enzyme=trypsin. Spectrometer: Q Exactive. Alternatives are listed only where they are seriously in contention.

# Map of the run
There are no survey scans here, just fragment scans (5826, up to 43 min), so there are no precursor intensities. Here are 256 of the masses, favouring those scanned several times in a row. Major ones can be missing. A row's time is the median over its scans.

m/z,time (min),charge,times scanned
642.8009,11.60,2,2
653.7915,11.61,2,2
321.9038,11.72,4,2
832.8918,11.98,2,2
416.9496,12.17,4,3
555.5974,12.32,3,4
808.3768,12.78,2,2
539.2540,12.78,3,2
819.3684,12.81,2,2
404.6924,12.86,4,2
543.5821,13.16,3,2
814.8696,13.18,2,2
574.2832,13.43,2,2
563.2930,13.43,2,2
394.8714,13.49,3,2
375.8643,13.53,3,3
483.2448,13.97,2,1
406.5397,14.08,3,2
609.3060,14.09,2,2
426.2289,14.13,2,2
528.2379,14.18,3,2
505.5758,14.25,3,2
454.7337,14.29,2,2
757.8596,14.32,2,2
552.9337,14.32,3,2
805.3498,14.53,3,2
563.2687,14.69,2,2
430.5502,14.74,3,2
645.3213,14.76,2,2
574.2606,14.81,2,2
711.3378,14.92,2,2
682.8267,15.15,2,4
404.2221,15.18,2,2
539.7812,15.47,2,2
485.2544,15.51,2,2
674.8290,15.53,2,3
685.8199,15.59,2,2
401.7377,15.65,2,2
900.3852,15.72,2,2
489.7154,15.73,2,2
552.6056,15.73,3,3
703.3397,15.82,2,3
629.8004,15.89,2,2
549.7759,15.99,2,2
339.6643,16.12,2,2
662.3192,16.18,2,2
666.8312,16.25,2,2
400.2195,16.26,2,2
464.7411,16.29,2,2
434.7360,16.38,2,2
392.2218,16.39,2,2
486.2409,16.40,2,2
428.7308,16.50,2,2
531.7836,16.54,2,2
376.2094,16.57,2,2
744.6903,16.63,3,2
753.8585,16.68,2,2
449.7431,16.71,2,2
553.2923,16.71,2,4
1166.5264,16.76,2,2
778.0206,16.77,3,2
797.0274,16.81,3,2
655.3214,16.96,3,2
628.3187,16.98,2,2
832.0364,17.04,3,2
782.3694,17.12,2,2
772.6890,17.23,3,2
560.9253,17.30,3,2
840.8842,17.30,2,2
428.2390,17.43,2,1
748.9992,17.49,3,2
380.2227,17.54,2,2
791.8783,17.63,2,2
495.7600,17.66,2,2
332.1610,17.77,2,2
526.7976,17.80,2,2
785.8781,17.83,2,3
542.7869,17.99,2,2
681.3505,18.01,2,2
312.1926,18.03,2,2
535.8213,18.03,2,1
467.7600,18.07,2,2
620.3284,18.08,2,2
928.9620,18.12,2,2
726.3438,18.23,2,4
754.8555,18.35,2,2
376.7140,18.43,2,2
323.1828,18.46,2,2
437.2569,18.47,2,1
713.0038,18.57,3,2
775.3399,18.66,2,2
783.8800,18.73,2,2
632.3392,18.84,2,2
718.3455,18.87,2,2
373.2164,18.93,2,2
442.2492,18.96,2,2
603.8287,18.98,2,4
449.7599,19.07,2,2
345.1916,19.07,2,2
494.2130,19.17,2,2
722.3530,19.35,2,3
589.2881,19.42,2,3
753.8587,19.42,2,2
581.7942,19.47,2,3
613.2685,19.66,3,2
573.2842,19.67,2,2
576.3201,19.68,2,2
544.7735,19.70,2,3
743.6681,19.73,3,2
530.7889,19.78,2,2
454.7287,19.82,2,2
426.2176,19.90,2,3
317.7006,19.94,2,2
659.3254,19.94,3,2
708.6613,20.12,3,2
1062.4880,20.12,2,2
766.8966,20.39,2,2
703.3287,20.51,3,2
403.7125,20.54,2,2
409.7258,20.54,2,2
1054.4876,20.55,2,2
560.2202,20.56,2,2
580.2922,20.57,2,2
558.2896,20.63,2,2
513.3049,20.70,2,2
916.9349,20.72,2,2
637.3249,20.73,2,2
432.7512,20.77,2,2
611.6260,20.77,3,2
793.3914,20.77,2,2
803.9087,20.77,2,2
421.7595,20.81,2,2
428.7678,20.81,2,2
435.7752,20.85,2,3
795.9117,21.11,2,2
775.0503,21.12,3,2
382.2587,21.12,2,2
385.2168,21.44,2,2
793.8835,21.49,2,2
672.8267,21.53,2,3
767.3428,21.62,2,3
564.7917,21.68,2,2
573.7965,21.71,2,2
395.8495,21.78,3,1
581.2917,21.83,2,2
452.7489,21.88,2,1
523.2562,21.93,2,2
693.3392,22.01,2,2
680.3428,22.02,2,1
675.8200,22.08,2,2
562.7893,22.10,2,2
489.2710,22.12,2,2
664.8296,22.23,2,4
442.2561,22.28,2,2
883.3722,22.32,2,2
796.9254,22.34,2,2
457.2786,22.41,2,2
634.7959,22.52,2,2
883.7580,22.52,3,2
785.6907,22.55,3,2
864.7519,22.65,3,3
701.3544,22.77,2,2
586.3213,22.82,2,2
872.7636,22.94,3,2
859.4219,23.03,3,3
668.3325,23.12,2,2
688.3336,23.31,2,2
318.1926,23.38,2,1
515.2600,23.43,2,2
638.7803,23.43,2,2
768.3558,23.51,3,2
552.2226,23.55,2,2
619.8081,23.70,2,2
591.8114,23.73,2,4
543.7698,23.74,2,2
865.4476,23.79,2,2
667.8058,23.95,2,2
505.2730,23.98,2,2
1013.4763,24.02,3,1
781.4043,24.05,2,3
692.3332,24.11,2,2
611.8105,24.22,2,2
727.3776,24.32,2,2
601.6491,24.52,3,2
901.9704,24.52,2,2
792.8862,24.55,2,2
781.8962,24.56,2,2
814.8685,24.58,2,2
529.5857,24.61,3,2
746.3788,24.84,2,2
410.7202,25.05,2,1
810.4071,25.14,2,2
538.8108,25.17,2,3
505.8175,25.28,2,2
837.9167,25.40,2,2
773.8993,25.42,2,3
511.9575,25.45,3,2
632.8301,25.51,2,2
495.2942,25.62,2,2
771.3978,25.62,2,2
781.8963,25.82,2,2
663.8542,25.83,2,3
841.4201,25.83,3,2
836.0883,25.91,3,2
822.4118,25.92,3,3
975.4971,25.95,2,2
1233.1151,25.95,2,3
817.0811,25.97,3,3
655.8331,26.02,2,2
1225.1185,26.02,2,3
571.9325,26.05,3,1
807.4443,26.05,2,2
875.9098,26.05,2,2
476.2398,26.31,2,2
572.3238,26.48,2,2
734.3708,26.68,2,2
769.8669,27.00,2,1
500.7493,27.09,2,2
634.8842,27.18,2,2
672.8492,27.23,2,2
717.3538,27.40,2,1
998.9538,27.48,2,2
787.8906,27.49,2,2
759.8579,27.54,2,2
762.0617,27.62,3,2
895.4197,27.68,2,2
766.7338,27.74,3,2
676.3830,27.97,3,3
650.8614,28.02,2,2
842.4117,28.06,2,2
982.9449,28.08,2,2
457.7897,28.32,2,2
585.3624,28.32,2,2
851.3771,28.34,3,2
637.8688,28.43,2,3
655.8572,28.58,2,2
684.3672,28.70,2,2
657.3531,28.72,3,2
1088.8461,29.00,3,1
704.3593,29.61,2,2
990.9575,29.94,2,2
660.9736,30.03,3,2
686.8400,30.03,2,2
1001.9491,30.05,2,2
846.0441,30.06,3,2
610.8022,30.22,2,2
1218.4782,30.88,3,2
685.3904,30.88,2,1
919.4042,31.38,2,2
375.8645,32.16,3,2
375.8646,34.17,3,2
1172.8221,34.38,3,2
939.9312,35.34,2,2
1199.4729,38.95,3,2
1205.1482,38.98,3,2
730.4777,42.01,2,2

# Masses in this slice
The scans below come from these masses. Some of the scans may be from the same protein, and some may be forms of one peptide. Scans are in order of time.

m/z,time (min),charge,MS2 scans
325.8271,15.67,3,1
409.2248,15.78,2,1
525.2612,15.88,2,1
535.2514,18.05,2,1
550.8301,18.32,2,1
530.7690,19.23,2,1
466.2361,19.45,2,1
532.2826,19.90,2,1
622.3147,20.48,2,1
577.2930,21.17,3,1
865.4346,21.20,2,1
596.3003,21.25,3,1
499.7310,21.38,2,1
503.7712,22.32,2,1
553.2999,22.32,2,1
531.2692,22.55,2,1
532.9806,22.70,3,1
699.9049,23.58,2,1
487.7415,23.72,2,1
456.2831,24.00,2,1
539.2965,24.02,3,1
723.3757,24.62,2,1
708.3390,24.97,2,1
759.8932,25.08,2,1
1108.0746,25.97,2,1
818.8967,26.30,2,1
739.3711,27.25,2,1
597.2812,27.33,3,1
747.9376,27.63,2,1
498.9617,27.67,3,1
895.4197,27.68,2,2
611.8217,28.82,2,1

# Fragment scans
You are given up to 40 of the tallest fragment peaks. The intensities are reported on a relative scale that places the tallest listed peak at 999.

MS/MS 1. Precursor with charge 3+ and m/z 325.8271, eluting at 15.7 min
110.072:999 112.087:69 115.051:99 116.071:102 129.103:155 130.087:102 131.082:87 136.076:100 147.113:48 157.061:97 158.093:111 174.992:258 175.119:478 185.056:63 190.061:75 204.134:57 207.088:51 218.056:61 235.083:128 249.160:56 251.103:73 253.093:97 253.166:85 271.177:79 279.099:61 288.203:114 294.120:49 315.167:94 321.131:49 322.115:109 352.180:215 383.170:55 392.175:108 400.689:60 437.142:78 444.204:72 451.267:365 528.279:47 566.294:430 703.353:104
First choice: ASNHDYLR 0.99
Identified fragments:
- 175.119: y1+
- 288.203: y2+
- 451.267: y3+
- 566.294: y4+
- 703.353: y5+
- 352.180: y5++
- 158.093: y1-NH3+
- 271.177: y2-NH3+
- 400.689: y6-NH3++
- 444.204: y7-NH3++
- 131.082: a2+
- 251.103: int. DY-CO
- 253.093: int. HD
- 279.099: int. DY
- 110.072: imm(H)
- 112.087: imm(R-NH3)
- 136.076: imm(Y)

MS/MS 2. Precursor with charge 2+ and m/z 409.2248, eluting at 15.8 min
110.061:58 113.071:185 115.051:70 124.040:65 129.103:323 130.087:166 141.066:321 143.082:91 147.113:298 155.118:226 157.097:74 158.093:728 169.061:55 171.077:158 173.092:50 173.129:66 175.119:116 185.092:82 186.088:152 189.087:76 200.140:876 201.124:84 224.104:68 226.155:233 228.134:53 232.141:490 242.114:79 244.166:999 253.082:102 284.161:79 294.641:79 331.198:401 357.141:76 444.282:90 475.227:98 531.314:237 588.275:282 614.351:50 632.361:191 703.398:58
First choice: NATSLSPK 0.99
Identified fragments:
- 147.113: y1+
- 244.166: y2+
- 331.198: y3+
- 444.282: y4+
- 531.314: y5+
- 632.361: y6+
- 703.398: y7+
- 186.088: b2+
- 129.103: y1-H2O+
- 130.087: y1-NH3+
- 226.155: y2-H2O+
- 614.351: y6-H2O+
- 169.061: b2-NH3+
- 357.141: b4-NH3+
- 158.093: a2+
- 157.097: int. SP-CO
- 171.077: int. TS-H2O
- 173.092: int. AT
- 173.129: int. SL-CO
- 185.092: int. SP
- 189.087: int. TS
- 201.124: int. SL

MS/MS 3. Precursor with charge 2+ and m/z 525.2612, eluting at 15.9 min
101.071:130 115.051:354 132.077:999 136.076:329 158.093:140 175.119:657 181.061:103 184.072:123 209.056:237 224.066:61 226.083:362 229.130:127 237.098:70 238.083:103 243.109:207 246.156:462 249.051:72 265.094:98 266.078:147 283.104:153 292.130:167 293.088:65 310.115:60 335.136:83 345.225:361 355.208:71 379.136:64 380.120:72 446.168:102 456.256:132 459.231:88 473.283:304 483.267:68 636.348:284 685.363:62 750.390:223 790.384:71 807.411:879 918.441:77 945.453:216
First choice: NQGNYQVAR 0.99
Identified fragments:
- 175.119: y1+
- 246.156: y2+
- 345.225: y3+
- 473.283: y4+
- 636.348: y5+
- 750.390: y6+
- 807.411: y7+
- 243.109: b2+
- 158.093: y1-NH3+
- 229.130: y2-NH3+
- 456.256: y4-NH3+
- 790.384: y7-NH3+
- 918.441: y8-NH3+
- 226.083: b2-NH3+
- 283.104: b3-NH3+
- 292.130: int. YQ
- 335.136: int. GNY
- 101.071: imm(Q)
- 136.076: imm(Y)

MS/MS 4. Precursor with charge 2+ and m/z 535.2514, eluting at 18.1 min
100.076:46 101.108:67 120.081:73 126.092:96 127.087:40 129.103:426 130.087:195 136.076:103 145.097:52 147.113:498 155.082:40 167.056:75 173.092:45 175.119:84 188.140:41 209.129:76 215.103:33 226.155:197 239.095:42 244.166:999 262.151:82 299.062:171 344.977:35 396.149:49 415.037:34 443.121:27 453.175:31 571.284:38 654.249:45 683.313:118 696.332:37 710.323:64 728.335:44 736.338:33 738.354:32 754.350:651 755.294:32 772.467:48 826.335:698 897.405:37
First choice: ATSNPAFDPK with a sodium ion in place of a proton (+21.982 Da); the site is not settled 0.30
Identified fragments:
- 147.113: y1+
- 244.166: y2+
- 696.332: y6+
- 897.405: y8+
- 173.092: b2+
- 826.335: b8+
- 129.103: y1-H2O+
- 130.087: y1-NH3+
- 226.155: y2-H2O+
- 155.082: b2-H2O+
- 145.097: a2+
- 453.175: int. PAFD(+21.98)
- 101.108: imm(K)
- 120.081: imm(F)

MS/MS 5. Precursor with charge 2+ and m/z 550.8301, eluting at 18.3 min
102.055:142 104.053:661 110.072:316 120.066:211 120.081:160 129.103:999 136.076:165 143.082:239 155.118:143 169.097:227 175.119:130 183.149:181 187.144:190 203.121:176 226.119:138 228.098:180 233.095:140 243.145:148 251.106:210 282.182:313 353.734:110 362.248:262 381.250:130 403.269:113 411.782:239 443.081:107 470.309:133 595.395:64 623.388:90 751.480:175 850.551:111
First choice: KVNKPAIVMT 0.90
Identified fragments:
- 120.066: y1+
- 251.106: y2+
- 470.309: b4+
- 751.480: b7+
- 850.551: b8+
- 102.055: y1-H2O+
- 233.095: y2-H2O+
- 282.182: int. PAI
- 381.250: int. PAIV
- 104.053: imm(M)

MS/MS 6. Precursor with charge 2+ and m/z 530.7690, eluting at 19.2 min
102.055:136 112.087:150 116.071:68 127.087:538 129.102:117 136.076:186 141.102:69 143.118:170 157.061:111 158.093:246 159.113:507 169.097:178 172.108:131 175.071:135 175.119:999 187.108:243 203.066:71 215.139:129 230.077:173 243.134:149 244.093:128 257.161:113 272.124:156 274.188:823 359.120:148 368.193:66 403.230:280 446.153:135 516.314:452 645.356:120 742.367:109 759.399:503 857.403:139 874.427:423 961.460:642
First choice: VSDNELEVR 0.99
Identified fragments:
- 175.119: y1+
- 274.188: y2+
- 403.230: y3+
- 516.314: y4+
- 645.356: y5+
- 759.399: y6+
- 874.427: y7+
- 961.460: y8+
- 187.108: b2+
- 158.093: y1-NH3+
- 257.161: y2-NH3+
- 742.367: y6-NH3+
- 857.403: y7-NH3+
- 169.097: b2-H2O+
- 159.113: a2+
- 175.071: int. SD-CO
- 203.066: int. SD
- 215.139: int. EL-CO
- 230.077: int. DN
- 243.134: int. EL
- 244.093: int. NE
- 359.120: int. DNE
- 446.153: int. SDNE
- 102.055: imm(E)
- 112.087: imm(R-NH3)

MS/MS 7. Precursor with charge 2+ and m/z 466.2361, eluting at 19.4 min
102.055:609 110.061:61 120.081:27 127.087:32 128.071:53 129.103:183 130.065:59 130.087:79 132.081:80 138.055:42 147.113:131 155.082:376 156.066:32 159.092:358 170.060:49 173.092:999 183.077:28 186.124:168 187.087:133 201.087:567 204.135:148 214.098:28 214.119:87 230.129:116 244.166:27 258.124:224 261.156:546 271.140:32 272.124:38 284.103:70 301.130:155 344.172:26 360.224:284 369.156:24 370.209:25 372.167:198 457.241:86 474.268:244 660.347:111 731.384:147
First choice: AEAWNVGGK 0.99
Identified fragments:
- 147.113: y1+
- 204.135: y2+
- 261.156: y3+
- 360.224: y4+
- 474.268: y5+
- 660.347: y6+
- 731.384: y7+
- 201.087: b2+
- 272.124: b3+
- 129.103: y1-H2O+
- 130.087: y1-NH3+
- 186.124: y2-H2O+
- 457.241: y5-NH3+
- 183.077: b2-H2O+
- 173.092: a2+
- 214.119: int. NV
- 230.129: int. AW-CO
- 258.124: int. AW
- 271.140: int. NVG
- 301.130: int. WN
- 372.167: int. AWN
- 102.055: imm(E)
- 159.092: imm(W)

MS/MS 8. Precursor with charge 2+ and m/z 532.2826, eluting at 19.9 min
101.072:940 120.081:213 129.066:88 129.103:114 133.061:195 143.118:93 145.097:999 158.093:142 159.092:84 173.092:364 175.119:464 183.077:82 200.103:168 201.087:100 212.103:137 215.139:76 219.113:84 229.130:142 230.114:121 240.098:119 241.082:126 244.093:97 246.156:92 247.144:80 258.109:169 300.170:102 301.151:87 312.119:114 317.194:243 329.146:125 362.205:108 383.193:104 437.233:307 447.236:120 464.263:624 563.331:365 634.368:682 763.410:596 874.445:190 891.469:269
First choice: TAQEAVFAAR 0.99
Identified fragments:
- 175.119: y1+
- 246.156: y2+
- 317.194: y3+
- 464.263: y4+
- 563.331: y5+
- 634.368: y6+
- 763.410: y7+
- 891.469: y8+
- 173.092: b2+
- 301.151: b3+
- 158.093: y1-NH3+
- 229.130: y2-NH3+
- 300.170: y3-NH3+
- 447.236: y4-NH3+
- 874.445: y8-NH3+
- 437.233: y8-H2O++
- 145.097: a2+
- 183.077: int. EA-H2O
- 200.103: int. AQ
- 201.087: int. EA
- 219.113: int. FA
- 230.114: int. QE-CO
- 240.098: int. QE-H2O
- 247.144: int. VF
- 258.109: int. QE
- 329.146: int. AQE
- 101.072: imm(Q)
- 120.081: imm(F)

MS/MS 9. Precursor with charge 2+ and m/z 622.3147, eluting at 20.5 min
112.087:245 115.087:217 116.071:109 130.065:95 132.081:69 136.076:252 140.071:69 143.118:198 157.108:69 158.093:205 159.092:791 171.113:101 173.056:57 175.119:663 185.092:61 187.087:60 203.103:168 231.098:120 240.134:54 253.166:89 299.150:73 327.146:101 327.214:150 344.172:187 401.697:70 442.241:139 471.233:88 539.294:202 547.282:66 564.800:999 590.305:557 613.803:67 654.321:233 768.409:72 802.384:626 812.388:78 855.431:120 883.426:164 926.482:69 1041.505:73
First choice: DGLRPDGTAWR 0.99
Identified fragments:
- 175.119: y1+
- 590.305: y5+
- 802.384: y7+
- 401.697: y7++
- 564.800: y10++
- 173.056: b2+
- 442.241: b4+
- 539.294: b5+
- 654.321: b6+
- 812.388: b8+
- 883.426: b9+
- 157.108: y1-H2O+
- 158.093: y1-NH3+
- 344.172: y2-NH3+
- 471.233: y8-NH3++
- 855.431: a9+
- 613.803: p-NH3++
- 143.118: int. GL-CO
- 171.113: int. GL
- 327.214: int. GLR
- 112.087: imm(R-NH3)
- 159.092: imm(W)

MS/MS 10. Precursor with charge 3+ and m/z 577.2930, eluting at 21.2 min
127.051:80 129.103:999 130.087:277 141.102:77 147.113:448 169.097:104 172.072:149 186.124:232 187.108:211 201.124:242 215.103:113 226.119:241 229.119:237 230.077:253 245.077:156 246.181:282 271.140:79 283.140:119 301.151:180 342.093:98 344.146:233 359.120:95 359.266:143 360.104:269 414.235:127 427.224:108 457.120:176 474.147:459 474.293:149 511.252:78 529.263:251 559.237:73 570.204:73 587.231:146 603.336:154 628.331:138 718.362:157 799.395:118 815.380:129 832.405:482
First choice: GKDLDVNGVNDEDLVK 0.99
Identified fragments:
- 147.113: y1+
- 246.181: y2+
- 359.266: y3+
- 474.293: y4+
- 603.336: y5+
- 718.362: y6+
- 832.405: y7+
- 186.124: b2+
- 301.151: b3+
- 414.235: b4+
- 529.263: b5+
- 628.331: b6+
- 799.395: b8+
- 129.103: y1-H2O+
- 130.087: y1-NH3+
- 815.380: y7-NH3+
- 169.097: b2-NH3+
- 283.140: b3-H2O+
- 511.252: b5-H2O+
- 172.072: int. NG
- 187.108: int. DV-CO
- 201.124: int. DL-CO
- 215.103: int. DV
- 229.119: int. DL
- 230.077: int. ND
- 245.077: int. DE
- 271.140: int. VNG
- 342.093: int. DED-H2O
- 344.146: int. DLD
- 359.120: int. NDE
- 360.104: int. DED
- 474.147: int. NDED

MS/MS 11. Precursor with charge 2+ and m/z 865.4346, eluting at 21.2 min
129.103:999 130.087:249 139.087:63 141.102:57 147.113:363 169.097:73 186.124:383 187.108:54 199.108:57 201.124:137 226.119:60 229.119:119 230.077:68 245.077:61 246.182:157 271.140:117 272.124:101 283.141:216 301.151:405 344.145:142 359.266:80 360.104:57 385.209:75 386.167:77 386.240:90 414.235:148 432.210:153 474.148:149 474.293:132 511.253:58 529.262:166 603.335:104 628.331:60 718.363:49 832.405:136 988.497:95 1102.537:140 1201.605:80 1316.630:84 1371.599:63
Same neutral mass as scan 10, in a different charge state and at about the same time. Recurring here: scan 10's b6+, y1+, y2+, y3+, y4+, y5+, y6+ and y7+.
First choice: GKDLDVNGVNDEDLVK 0.99
Identified fragments:
- 147.113: y1+
- 246.182: y2+
- 359.266: y3+
- 474.293: y4+
- 603.335: y5+
- 718.363: y6+
- 832.405: y7+
- 988.497: y9+
- 1102.537: y10+
- 1201.605: y11+
- 1316.630: y12+
- 186.124: b2+
- 301.151: b3+
- 414.235: b4+
- 529.262: b5+
- 628.331: b6+
- 1371.599: b13+
- 129.103: y1-H2O+
- 130.087: y1-NH3+
- 169.097: b2-NH3+
- 283.141: b3-H2O+
- 511.253: b5-H2O+
- 386.240: a4+
- 201.124: int. DL-CO
- 229.119: int. DL
- 230.077: int. ND
- 245.077: int. DE
- 271.140: int. VNG
- 344.145: int. DLD
- 360.104: int. DED
- 386.167: int. DVNG
- 474.148: int. NDED

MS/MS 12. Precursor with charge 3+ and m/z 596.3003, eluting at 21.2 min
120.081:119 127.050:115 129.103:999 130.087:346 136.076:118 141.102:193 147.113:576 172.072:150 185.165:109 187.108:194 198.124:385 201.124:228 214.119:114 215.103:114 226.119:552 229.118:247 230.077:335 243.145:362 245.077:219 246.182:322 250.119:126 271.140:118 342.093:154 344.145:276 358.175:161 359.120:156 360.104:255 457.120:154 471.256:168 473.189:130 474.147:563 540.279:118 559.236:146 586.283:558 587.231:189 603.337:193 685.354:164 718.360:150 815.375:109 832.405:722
Against scan 10, the neutral mass is about 57.02 Da heavier. Shared peaks include scan 10's y1+, y2+, y5+, y6+ and y7+. Shifted by that mass: scan 10's b2+ to 243.145, b3+ to 358.175, b4+ to 471.256, b5+ to 586.283, b6+ to 685.354.
First choice: (+57.02)-GKDLDVNGVNDEDLVK 0.75
Identified fragments:
- 147.113: y1+
- 246.182: y2+
- 603.337: y5+
- 718.360: y6+
- 832.405: y7+
- 243.145: b2+
- 358.175: b3+
- 471.256: b4+
- 586.283: b5+
- 685.354: b6+
- 129.103: y1-H2O+
- 130.087: y1-NH3+
- 815.375: y7-NH3+
- 226.119: b2-NH3+
- 172.072: int. NG
- 187.108: int. DV-CO
- 201.124: int. DL-CO
- 214.119: int. VN
- 215.103: int. DV
- 229.118: int. DL
- 230.077: int. ND
- 245.077: int. DE
- 271.140: int. VNG
- 342.093: int. DED-H2O
- 344.145: int. DLD
- 359.120: int. NDE
- 360.104: int. DED
- 473.189: int. DEDL
- 474.147: int. NDED

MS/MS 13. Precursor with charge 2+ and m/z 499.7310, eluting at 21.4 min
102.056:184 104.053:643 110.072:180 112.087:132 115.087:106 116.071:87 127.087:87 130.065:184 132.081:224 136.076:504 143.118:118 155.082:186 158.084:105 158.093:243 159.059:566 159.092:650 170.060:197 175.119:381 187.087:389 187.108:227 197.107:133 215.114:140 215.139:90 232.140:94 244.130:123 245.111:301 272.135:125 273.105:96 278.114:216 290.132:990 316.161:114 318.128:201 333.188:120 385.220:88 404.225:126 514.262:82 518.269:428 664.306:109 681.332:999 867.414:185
First choice: MWYNATGR 0.99
Identified fragments:
- 175.119: y1+
- 232.140: y2+
- 333.188: y3+
- 404.225: y4+
- 518.269: y5+
- 681.332: y6+
- 867.414: y7+
- 318.128: b2+
- 158.093: y1-NH3+
- 215.114: y2-NH3+
- 316.161: y3-NH3+
- 664.306: y6-NH3+
- 290.132: a2+
- 278.114: int. YN
- 104.053: imm(M)
- 112.087: imm(R-NH3)
- 136.076: imm(Y)
- 159.092: imm(W)

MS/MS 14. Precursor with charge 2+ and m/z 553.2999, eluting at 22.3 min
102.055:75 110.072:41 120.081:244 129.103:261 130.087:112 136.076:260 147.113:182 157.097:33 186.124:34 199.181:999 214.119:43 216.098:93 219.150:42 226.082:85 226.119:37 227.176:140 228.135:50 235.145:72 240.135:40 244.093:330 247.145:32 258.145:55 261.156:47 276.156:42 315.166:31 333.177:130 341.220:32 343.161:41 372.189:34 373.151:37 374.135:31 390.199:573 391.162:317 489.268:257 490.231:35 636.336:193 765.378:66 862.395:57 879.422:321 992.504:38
First choice: LINEFVGGEK 0.99
Identified fragments:
- 147.113: y1+
- 276.156: y2+
- 333.177: y3+
- 390.199: y4+
- 489.268: y5+
- 636.336: y6+
- 765.378: y7+
- 879.422: y8+
- 992.504: y9+
- 227.176: b2+
- 341.220: b3+
- 129.103: y1-H2O+
- 130.087: y1-NH3+
- 258.145: y2-H2O+
- 315.166: y3-H2O+
- 372.189: y4-H2O+
- 862.395: y8-NH3+
- 199.181: a2+
- 157.097: int. VG
- 214.119: int. VGG
- 216.098: int. NE-CO
- 219.150: int. FV-CO
- 226.082: int. NE-H2O
- 228.135: int. IN
- 244.093: int. NE
- 247.145: int. FV
- 343.161: int. VGGE
- 373.151: int. NEF-H2O
- 391.162: int. NEF
- 490.231: int. NEFV
- 102.055: imm(E)
- 120.081: imm(F)

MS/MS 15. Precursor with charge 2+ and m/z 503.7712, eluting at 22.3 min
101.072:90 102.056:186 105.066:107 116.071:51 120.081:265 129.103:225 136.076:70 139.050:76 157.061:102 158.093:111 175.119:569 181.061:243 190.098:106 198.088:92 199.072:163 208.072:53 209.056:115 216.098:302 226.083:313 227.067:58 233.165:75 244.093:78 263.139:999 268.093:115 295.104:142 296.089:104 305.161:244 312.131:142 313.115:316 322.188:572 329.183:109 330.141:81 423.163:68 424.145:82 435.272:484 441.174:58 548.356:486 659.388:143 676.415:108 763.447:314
First choice: ENSQLIFR 0.99
Identified fragments:
- 175.119: y1+
- 322.188: y2+
- 435.272: y3+
- 548.356: y4+
- 676.415: y5+
- 763.447: y6+
- 244.093: b2+
- 158.093: y1-NH3+
- 305.161: y2-NH3+
- 659.388: y5-NH3+
- 226.083: b2-H2O+
- 227.067: b2-NH3+
- 313.115: b3-H2O+
- 441.174: b4-H2O+
- 102.056: a1+
- 216.098: a2+
- 312.131: int. NSQ-H2O
- 329.183: int. SQL
- 330.141: int. NSQ
- 101.072: imm(Q)
- 120.081: imm(F)

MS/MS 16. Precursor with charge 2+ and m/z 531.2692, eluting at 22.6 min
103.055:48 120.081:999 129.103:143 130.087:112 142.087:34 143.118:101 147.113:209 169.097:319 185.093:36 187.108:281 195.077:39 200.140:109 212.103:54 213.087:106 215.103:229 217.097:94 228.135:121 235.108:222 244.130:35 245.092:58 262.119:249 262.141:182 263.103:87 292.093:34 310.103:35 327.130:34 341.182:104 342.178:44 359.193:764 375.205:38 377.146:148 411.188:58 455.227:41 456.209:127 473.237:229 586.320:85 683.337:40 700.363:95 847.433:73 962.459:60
First choice: VDFNINPDK 0.99
Identified fragments:
- 147.113: y1+
- 262.141: y2+
- 359.193: y3+
- 473.237: y4+
- 586.320: y5+
- 700.363: y6+
- 847.433: y7+
- 962.459: y8+
- 215.103: b2+
- 129.103: y1-H2O+
- 130.087: y1-NH3+
- 244.130: y2-H2O+
- 341.182: y3-H2O+
- 455.227: y4-H2O+
- 456.209: y4-NH3+
- 683.337: y6-NH3+
- 187.108: a2+
- 185.093: int. PD-CO
- 200.140: int. NI-CO
- 212.103: int. NP
- 213.087: int. PD
- 228.135: int. NI
- 235.108: int. DF-CO
- 262.119: int. FN
- 263.103: int. DF
- 327.130: int. NPD
- 342.178: int. NIN
- 375.205: int. FNI
- 377.146: int. DFN
- 120.081: imm(F)

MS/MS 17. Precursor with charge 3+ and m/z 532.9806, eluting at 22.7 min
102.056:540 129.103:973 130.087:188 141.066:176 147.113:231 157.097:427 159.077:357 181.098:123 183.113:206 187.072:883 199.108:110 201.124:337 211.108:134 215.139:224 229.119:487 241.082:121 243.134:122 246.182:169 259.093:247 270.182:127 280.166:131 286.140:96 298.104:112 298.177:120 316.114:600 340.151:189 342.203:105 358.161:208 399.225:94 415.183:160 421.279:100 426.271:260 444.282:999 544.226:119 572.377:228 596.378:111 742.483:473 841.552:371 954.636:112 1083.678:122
First choice: VGEEVEIVGIKPTVK 0.99
Identified fragments:
- 147.113: y1+
- 246.182: y2+
- 444.282: y4+
- 572.377: y5+
- 742.483: y7+
- 841.552: y8+
- 421.279: y8++
- 954.636: y9+
- 1083.678: y10+
- 157.097: b2+
- 286.140: b3+
- 415.183: b4+
- 130.087: y1-NH3+
- 426.271: y4-H2O+
- 129.103: a2+
- 159.077: int. GE-CO
- 181.098: int. PT-H2O
- 183.113: int. TV-H2O
- 187.072: int. GE
- 199.108: int. PT
- 201.124: int. TV
- 211.108: int. EV-H2O
- 215.139: int. EI-CO
- 229.119: int. EV
- 241.082: int. EE-H2O
- 243.134: int. EI
- 259.093: int. EE
- 270.182: int. IVG
- 280.166: int. PTV-H2O
- 298.104: int. GEE-H2O
- 298.177: int. PTV
- 316.114: int. GEE
- 340.151: int. EEV-H2O
- 342.203: int. VEI
- 358.161: int. EEV
- 399.225: int. EIVG
- 102.056: imm(E)

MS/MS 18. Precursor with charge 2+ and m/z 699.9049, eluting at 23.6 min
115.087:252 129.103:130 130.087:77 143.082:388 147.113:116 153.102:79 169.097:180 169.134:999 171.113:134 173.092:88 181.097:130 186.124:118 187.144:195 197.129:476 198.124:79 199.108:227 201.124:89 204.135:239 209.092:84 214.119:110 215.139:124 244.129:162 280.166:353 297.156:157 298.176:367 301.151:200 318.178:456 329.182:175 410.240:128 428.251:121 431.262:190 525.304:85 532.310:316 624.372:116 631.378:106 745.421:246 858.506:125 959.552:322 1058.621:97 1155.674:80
First choice: AATPVTINVTINGK 0.99
Identified fragments:
- 147.113: y1+
- 204.135: y2+
- 318.178: y3+
- 431.262: y4+
- 532.310: y5+
- 631.378: y6+
- 745.421: y7+
- 858.506: y8+
- 959.552: y9+
- 1058.621: y10+
- 1155.674: y11+
- 143.082: b2+
- 244.129: b3+
- 129.103: y1-H2O+
- 130.087: y1-NH3+
- 186.124: y2-H2O+
- 301.151: y3-NH3+
- 115.087: a2+
- 169.134: int. PV-CO
- 171.113: int. TP-CO
- 173.092: int. AT
- 181.097: int. TP-H2O
- 187.144: int. TI-CO
- 197.129: int. PV
- 199.108: int. TP
- 201.124: int. VT
- 214.119: int. NV
- 215.139: int. TI
- 280.166: int. TPV-H2O
- 298.176: int. TPV
- 329.182: int. TIN
- 428.251: int. VTIN
- 525.304: int. PVTIN
- 624.372: int. PVTINV

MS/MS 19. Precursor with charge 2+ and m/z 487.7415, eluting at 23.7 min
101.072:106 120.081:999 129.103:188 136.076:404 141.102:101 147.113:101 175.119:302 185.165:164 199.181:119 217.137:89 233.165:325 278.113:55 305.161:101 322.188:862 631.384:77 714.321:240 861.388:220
First choice: IFYNDFR 0.95
Identified fragments:
- 175.119: y1+
- 322.188: y2+
- 714.321: y5+
- 861.388: y6+
- 305.161: y2-NH3+
- 233.165: a2+
- 278.113: int. YN
- 120.081: imm(F)
- 136.076: imm(Y)

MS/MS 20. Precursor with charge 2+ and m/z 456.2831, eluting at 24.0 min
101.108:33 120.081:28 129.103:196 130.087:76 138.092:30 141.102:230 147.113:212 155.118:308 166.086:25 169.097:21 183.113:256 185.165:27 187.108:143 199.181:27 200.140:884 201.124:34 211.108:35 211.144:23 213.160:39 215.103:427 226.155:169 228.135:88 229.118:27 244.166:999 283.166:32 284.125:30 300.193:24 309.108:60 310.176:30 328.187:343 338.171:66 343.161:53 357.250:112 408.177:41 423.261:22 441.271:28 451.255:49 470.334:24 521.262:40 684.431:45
First choice: NIDVIIPK 0.99
Identified fragments:
- 147.113: y1+
- 244.166: y2+
- 357.250: y3+
- 470.334: y4+
- 684.431: y6+
- 228.135: b2+
- 343.161: b3+
- 129.103: y1-H2O+
- 130.087: y1-NH3+
- 226.155: y2-H2O+
- 211.108: b2-NH3+
- 200.140: a2+
- 185.165: int. VI-CO
- 187.108: int. DV-CO
- 201.124: int. ID-CO
- 211.144: int. IP
- 213.160: int. VI
- 215.103: int. DV
- 229.118: int. ID
- 328.187: int. IDV
- 441.271: int. IDVI
- 101.108: imm(K)

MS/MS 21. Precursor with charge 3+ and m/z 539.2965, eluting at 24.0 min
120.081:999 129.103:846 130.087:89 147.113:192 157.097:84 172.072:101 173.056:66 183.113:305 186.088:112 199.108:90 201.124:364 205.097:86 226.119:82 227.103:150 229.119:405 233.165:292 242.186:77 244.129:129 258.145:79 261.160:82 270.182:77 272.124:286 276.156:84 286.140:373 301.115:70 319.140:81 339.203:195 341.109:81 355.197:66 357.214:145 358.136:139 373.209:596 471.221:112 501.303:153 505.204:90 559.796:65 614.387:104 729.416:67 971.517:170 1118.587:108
First choice: LDGVIFGNADLKPEK 0.99
Identified fragments:
- 147.113: y1+
- 276.156: y2+
- 373.209: y3+
- 501.303: y4+
- 614.387: y5+
- 729.416: y6+
- 971.517: y9+
- 1118.587: y10+
- 559.796: y10++
- 229.119: b2+
- 286.140: b3+
- 129.103: y1-H2O+
- 130.087: y1-NH3+
- 355.197: y3-H2O+
- 201.124: a2+
- 258.145: a3+
- 157.097: int. GV
- 172.072: int. GN
- 173.056: int. DG
- 186.088: int. NA
- 199.108: int. PE-CO
- 205.097: int. FG
- 227.103: int. PE
- 233.165: int. IF-CO
- 242.186: int. LK
- 261.160: int. IF
- 270.182: int. GVI
- 272.124: int. DGV
- 301.115: int. NAD
- 319.140: int. FGN
- 357.214: int. DLK
- 358.136: int. GNAD
- 120.081: imm(F)

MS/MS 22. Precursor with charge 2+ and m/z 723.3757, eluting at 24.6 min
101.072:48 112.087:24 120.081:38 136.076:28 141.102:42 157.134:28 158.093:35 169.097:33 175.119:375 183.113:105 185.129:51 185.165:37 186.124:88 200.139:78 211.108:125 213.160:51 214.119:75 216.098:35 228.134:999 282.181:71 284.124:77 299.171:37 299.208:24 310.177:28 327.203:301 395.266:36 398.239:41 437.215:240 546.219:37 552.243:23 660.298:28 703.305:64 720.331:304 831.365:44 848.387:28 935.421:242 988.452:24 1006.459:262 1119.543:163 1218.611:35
First choice: LNVLASQPADFDR 0.99
Identified fragments:
- 175.119: y1+
- 437.215: y3+
- 552.243: y4+
- 720.331: y6+
- 848.387: y7+
- 935.421: y8+
- 1006.459: y9+
- 1119.543: y10+
- 1218.611: y11+
- 228.134: b2+
- 327.203: b3+
- 158.093: y1-NH3+
- 703.305: y6-NH3+
- 831.365: y7-NH3+
- 988.452: y9-H2O+
- 211.108: b2-NH3+
- 310.177: b3-NH3+
- 200.139: a2+
- 299.208: a3+
- 141.102: int. PA-CO
- 157.134: int. LA-CO
- 169.097: int. PA
- 185.129: int. LA
- 185.165: int. VL-CO
- 186.124: int. NV-CO
- 213.160: int. VL
- 214.119: int. NV
- 216.098: int. SQ
- 284.124: int. PAD
- 398.239: int. NVLA
- 546.219: int. PADFD
- 101.072: imm(Q)
- 112.087: imm(R-NH3)
- 120.081: imm(F)

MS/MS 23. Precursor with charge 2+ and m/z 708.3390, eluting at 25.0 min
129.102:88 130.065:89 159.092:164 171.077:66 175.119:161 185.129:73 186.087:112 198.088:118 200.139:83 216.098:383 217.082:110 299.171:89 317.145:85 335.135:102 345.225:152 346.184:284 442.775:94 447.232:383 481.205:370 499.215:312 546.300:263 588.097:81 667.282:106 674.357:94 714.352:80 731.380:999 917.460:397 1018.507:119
First choice: (-17.03)-QATNTWGQVTGGGR 0.99
Identified fragments:
- 175.119: y1+
- 346.184: y4+
- 447.232: y5+
- 546.300: y6+
- 674.357: y7+
- 731.380: y8+
- 917.460: y9+
- 1018.507: y10+
- 499.215: b5+
- 714.352: y8-NH3+
- 481.205: b5-H2O+
- 667.282: b6-H2O+
- 186.087: int. GQ
- 198.088: int. TN-H2O
- 216.098: int. TN
- 317.145: int. TNT
- 159.092: imm(W)

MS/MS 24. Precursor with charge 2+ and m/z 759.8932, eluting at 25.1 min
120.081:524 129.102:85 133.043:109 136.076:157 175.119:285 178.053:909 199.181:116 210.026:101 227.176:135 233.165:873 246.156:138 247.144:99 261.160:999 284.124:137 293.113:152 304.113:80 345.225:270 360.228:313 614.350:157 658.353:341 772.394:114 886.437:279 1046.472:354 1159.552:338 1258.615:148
First choice: IFVLC(+57.02)NNPTDVAR 0.99
Identified fragments:
- 175.119: y1+
- 246.156: y2+
- 345.225: y3+
- 658.353: y6+
- 772.394: y7+
- 886.437: y8+
- 1046.472: y9+
- 1159.552: y10+
- 1258.615: y11+
- 261.160: b2+
- 360.228: b3+
- 233.165: a2+
- 247.144: int. FV
- 120.081: imm(F)
- 133.043: imm(C(cam))

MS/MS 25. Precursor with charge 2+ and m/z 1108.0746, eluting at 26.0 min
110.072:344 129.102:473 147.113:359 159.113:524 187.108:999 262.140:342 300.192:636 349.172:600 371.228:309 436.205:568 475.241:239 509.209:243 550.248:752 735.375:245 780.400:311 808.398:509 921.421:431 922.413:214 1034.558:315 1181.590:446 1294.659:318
First choice: SVLAADNHLIFIGSNINSSDK 0.99
Identified fragments:
- 147.113: y1+
- 262.140: y2+
- 349.172: y3+
- 436.205: y4+
- 550.248: y5+
- 921.421: y9+
- 1181.590: y11+
- 1294.659: y12+
- 187.108: b2+
- 300.192: b3+
- 371.228: b4+
- 808.398: b8+
- 1034.558: b10+
- 129.102: y1-H2O+
- 159.113: a2+
- 780.400: a8+
- 110.072: imm(H)

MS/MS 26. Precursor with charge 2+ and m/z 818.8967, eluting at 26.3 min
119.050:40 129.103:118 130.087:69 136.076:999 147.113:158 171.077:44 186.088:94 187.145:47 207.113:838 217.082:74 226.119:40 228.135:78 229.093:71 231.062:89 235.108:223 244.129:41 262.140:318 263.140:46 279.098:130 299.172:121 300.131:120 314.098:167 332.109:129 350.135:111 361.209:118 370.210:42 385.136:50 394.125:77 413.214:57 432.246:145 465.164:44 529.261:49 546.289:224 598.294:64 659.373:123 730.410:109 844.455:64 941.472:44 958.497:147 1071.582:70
First choice: AYDDTLNNALNAVDK 0.99
Identified fragments:
- 147.113: y1+
- 262.140: y2+
- 361.209: y3+
- 432.246: y4+
- 546.289: y5+
- 659.373: y6+
- 730.410: y7+
- 844.455: y8+
- 958.497: y9+
- 1071.582: y10+
- 235.108: b2+
- 350.135: b3+
- 465.164: b4+
- 129.103: y1-H2O+
- 130.087: y1-NH3+
- 244.129: y2-H2O+
- 529.261: y5-NH3+
- 941.472: y9-NH3+
- 207.113: a2+
- 186.088: int. NA
- 217.082: int. DT
- 228.135: int. LN
- 229.093: int. NN
- 231.062: int. DD
- 279.098: int. YD
- 299.172: int. NAL
- 300.131: int. NNA
- 314.098: int. DDT-H2O
- 332.109: int. DDT
- 370.210: int. ALNA
- 394.125: int. YDD
- 413.214: int. LNNA
- 136.076: imm(Y)

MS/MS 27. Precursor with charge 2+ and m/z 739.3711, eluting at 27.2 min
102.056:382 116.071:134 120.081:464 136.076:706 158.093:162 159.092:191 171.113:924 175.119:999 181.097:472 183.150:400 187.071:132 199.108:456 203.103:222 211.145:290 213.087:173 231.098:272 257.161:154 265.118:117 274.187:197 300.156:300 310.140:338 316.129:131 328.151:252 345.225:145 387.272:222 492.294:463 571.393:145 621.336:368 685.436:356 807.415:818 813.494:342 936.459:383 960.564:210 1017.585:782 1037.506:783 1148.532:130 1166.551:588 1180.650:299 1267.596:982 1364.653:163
First choice: LPTETEWEFAVR 0.99
Identified fragments:
- 175.119: y1+
- 274.187: y2+
- 345.225: y3+
- 492.294: y4+
- 621.336: y5+
- 807.415: y6+
- 936.459: y7+
- 1037.506: y8+
- 1166.551: y9+
- 1267.596: y10+
- 1364.653: y11+
- 211.145: b2+
- 158.093: y1-NH3+
- 257.161: y2-NH3+
- 1148.532: y9-H2O+
- 183.150: a2+
- 171.113: int. AV
- 181.097: int. PT-H2O
- 199.108: int. PT
- 203.103: int. TE-CO
- 213.087: int. TE-H2O
- 231.098: int. TE
- 310.140: int. PTE-H2O
- 316.129: int. EW
- 328.151: int. PTE
- 102.056: imm(E)
- 120.081: imm(F)
- 159.092: imm(W)

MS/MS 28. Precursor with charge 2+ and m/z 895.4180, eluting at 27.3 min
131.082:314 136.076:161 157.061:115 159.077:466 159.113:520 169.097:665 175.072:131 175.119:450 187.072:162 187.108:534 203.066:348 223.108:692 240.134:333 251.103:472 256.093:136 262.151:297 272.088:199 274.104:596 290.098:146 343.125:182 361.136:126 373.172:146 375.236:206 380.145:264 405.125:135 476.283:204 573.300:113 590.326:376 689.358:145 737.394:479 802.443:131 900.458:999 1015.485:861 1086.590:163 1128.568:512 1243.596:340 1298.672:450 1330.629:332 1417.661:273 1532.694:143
First choice: VSADSSDLDYFNTLSR 0.99
Identified fragments:
- 175.119: y1+
- 262.151: y2+
- 375.236: y3+
- 476.283: y4+
- 590.326: y5+
- 737.394: y6+
- 900.458: y7+
- 1015.485: y8+
- 1128.568: y9+
- 1243.596: y10+
- 1330.629: y11+
- 1417.661: y12+
- 1532.694: y13+
- 187.108: b2+
- 373.172: b4+
- 573.300: y5-NH3+
- 169.097: b2-H2O+
- 240.134: b3-H2O+
- 159.113: a2+
- 131.082: int. SA-CO
- 157.061: int. SS-H2O
- 159.077: int. SA
- 175.072: int. SS
- 187.072: int. AD
- 203.066: int. DS
- 256.093: int. SAD-H2O
- 272.088: int. DSS-H2O
- 274.104: int. SAD
- 290.098: int. DSS
- 361.136: int. SADS
- 405.125: int. DSSD
- 136.076: imm(Y)

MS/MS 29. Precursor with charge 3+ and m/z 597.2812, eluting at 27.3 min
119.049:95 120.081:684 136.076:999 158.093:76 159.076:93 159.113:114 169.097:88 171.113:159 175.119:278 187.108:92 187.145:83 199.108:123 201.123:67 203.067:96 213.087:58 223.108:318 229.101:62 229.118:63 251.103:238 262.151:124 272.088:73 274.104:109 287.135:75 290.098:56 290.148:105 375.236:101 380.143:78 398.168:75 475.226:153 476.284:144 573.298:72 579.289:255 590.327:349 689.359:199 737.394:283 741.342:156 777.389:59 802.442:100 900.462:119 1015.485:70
Same neutral mass as scan 28, in a different charge state and at about the same time. Shared peaks include scan 28's y1+, y2+, y3+, y4+, y5+, y6+, y7+ and y8+.
First choice: VSADSSDLDYFNTLSR 0.99
Identified fragments:
- 175.119: y1+
- 262.151: y2+
- 375.236: y3+
- 476.284: y4+
- 590.327: y5+
- 737.394: y6+
- 900.462: y7+
- 1015.485: y8+
- 187.108: b2+
- 158.093: y1-NH3+
- 573.298: y5-NH3+
- 169.097: b2-H2O+
- 159.113: a2+
- 159.076: int. SA
- 201.123: int. LS
- 203.067: int. DS
- 229.118: int. DL
- 272.088: int. DSS-H2O
- 274.104: int. SAD
- 290.098: int. DSS
- 120.081: imm(F)
- 136.076: imm(Y)

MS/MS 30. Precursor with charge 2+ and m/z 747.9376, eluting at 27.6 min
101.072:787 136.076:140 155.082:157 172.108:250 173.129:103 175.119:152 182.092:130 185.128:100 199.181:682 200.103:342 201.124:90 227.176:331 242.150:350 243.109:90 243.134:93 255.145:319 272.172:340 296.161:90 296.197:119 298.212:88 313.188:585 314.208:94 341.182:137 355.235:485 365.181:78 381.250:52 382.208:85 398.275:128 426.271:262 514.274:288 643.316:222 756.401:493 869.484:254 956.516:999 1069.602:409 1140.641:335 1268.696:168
First choice: ILQAISILENQPR 0.99
Identified fragments:
- 175.119: y1+
- 272.172: y2+
- 514.274: y4+
- 643.316: y5+
- 756.401: y6+
- 869.484: y7+
- 956.516: y8+
- 1069.602: y9+
- 1140.641: y10+
- 1268.696: y11+
- 227.176: b2+
- 355.235: b3+
- 426.271: b4+
- 255.145: y2-NH3+
- 199.181: a2+
- 398.275: a4+
- 172.108: int. QA-CO
- 173.129: int. IS-CO
- 185.128: int. AI
- 200.103: int. QA
- 201.124: int. IS
- 242.150: int. LQ
- 243.109: int. NQ
- 243.134: int. LE
- 296.197: int. ISI-H2O
- 313.188: int. LQA
- 314.208: int. ISI
- 101.072: imm(Q)

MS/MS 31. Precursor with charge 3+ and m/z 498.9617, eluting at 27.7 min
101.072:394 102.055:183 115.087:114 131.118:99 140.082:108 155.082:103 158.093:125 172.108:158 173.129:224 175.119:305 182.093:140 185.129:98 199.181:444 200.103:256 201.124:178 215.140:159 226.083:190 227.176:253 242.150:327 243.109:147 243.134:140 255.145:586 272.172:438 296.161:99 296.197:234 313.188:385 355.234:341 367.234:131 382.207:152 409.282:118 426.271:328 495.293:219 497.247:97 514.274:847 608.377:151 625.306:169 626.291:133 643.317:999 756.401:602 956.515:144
The same neutral mass as scan 30, in a different charge state and at about the same time. Recurring here: scan 30's b3+, b4+, y1+, y2+, y4+, y5+, y6+ and y8+.
First choice: ILQAISILENQPR 0.99
Identified fragments:
- 175.119: y1+
- 272.172: y2+
- 514.274: y4+
- 643.317: y5+
- 756.401: y6+
- 956.515: y8+
- 227.176: b2+
- 355.234: b3+
- 426.271: b4+
- 158.093: y1-NH3+
- 255.145: y2-NH3+
- 497.247: y4-NH3+
- 625.306: y5-H2O+
- 626.291: y5-NH3+
- 608.377: b6-H2O+
- 199.181: a2+
- 172.108: int. QA-CO
- 173.129: int. IS-CO
- 185.129: int. AI
- 200.103: int. QA
- 201.124: int. IS
- 215.140: int. LE-CO
- 242.150: int. LQ
- 243.109: int. NQ
- 243.134: int. LE
- 313.188: int. LQA
- 101.072: imm(Q)
- 102.055: imm(E)

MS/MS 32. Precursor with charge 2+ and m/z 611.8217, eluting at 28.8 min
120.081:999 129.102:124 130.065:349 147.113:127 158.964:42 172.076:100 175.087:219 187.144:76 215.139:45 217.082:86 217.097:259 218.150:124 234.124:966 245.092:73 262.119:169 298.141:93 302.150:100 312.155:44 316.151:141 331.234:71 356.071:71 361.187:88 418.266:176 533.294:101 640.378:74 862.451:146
First choice: NFVDTLDSLAK 0.99
Identified fragments:
- 147.113: y1+
- 218.150: y2+
- 331.234: y3+
- 418.266: y4+
- 533.294: y5+
- 862.451: y8+
- 262.119: b2+
- 361.187: b3+
- 129.102: y1-H2O+
- 245.092: b2-NH3+
- 234.124: a2+
- 187.144: int. TL-CO
- 215.139: int. TL
- 217.082: int. DT
- 298.141: int. VDT-H2O
- 316.151: int. VDT
- 120.081: imm(F)

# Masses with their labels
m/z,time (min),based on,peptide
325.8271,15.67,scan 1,ASNHDYLR
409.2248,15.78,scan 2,NATSLSPK
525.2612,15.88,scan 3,NQGNYQVAR
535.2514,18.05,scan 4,"ATSNPAFDPK, carrying a sodium ion in place of a proton (+21.982 Da) at an undetermined site (only a guess)"
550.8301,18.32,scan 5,KVNKPAIVMT
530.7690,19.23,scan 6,VSDNELEVR
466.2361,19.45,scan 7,AEAWNVGGK
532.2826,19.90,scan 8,TAQEAVFAAR
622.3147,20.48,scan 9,DGLRPDGTAWR
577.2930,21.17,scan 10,GKDLDVNGVNDEDLVK
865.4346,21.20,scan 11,GKDLDVNGVNDEDLVK
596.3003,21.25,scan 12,(+57.02)-GKDLDVNGVNDEDLVK (uncertain)
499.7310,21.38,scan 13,MWYNATGR
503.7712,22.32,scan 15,ENSQLIFR
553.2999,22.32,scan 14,LINEFVGGEK
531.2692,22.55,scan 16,VDFNINPDK
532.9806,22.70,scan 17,VGEEVEIVGIKPTVK
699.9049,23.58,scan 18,AATPVTINVTINGK
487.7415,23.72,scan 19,IFYNDFR
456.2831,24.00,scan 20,NIDVIIPK
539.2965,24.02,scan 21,LDGVIFGNADLKPEK
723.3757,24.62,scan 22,LNVLASQPADFDR
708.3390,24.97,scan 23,(-17.03)-QATNTWGQVTGGGR
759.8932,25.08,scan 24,IFVLC(+57.02)NNPTDVAR
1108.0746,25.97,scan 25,SVLAADNHLIFIGSNINSSDK
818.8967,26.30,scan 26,AYDDTLNNALNAVDK
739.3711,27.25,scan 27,LPTETEWEFAVR
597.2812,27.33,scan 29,VSADSSDLDYFNTLSR
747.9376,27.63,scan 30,ILQAISILENQPR
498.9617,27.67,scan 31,ILQAISILENQPR
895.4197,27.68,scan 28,VSADSSDLDYFNTLSR
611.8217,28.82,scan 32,NFVDTLDSLAK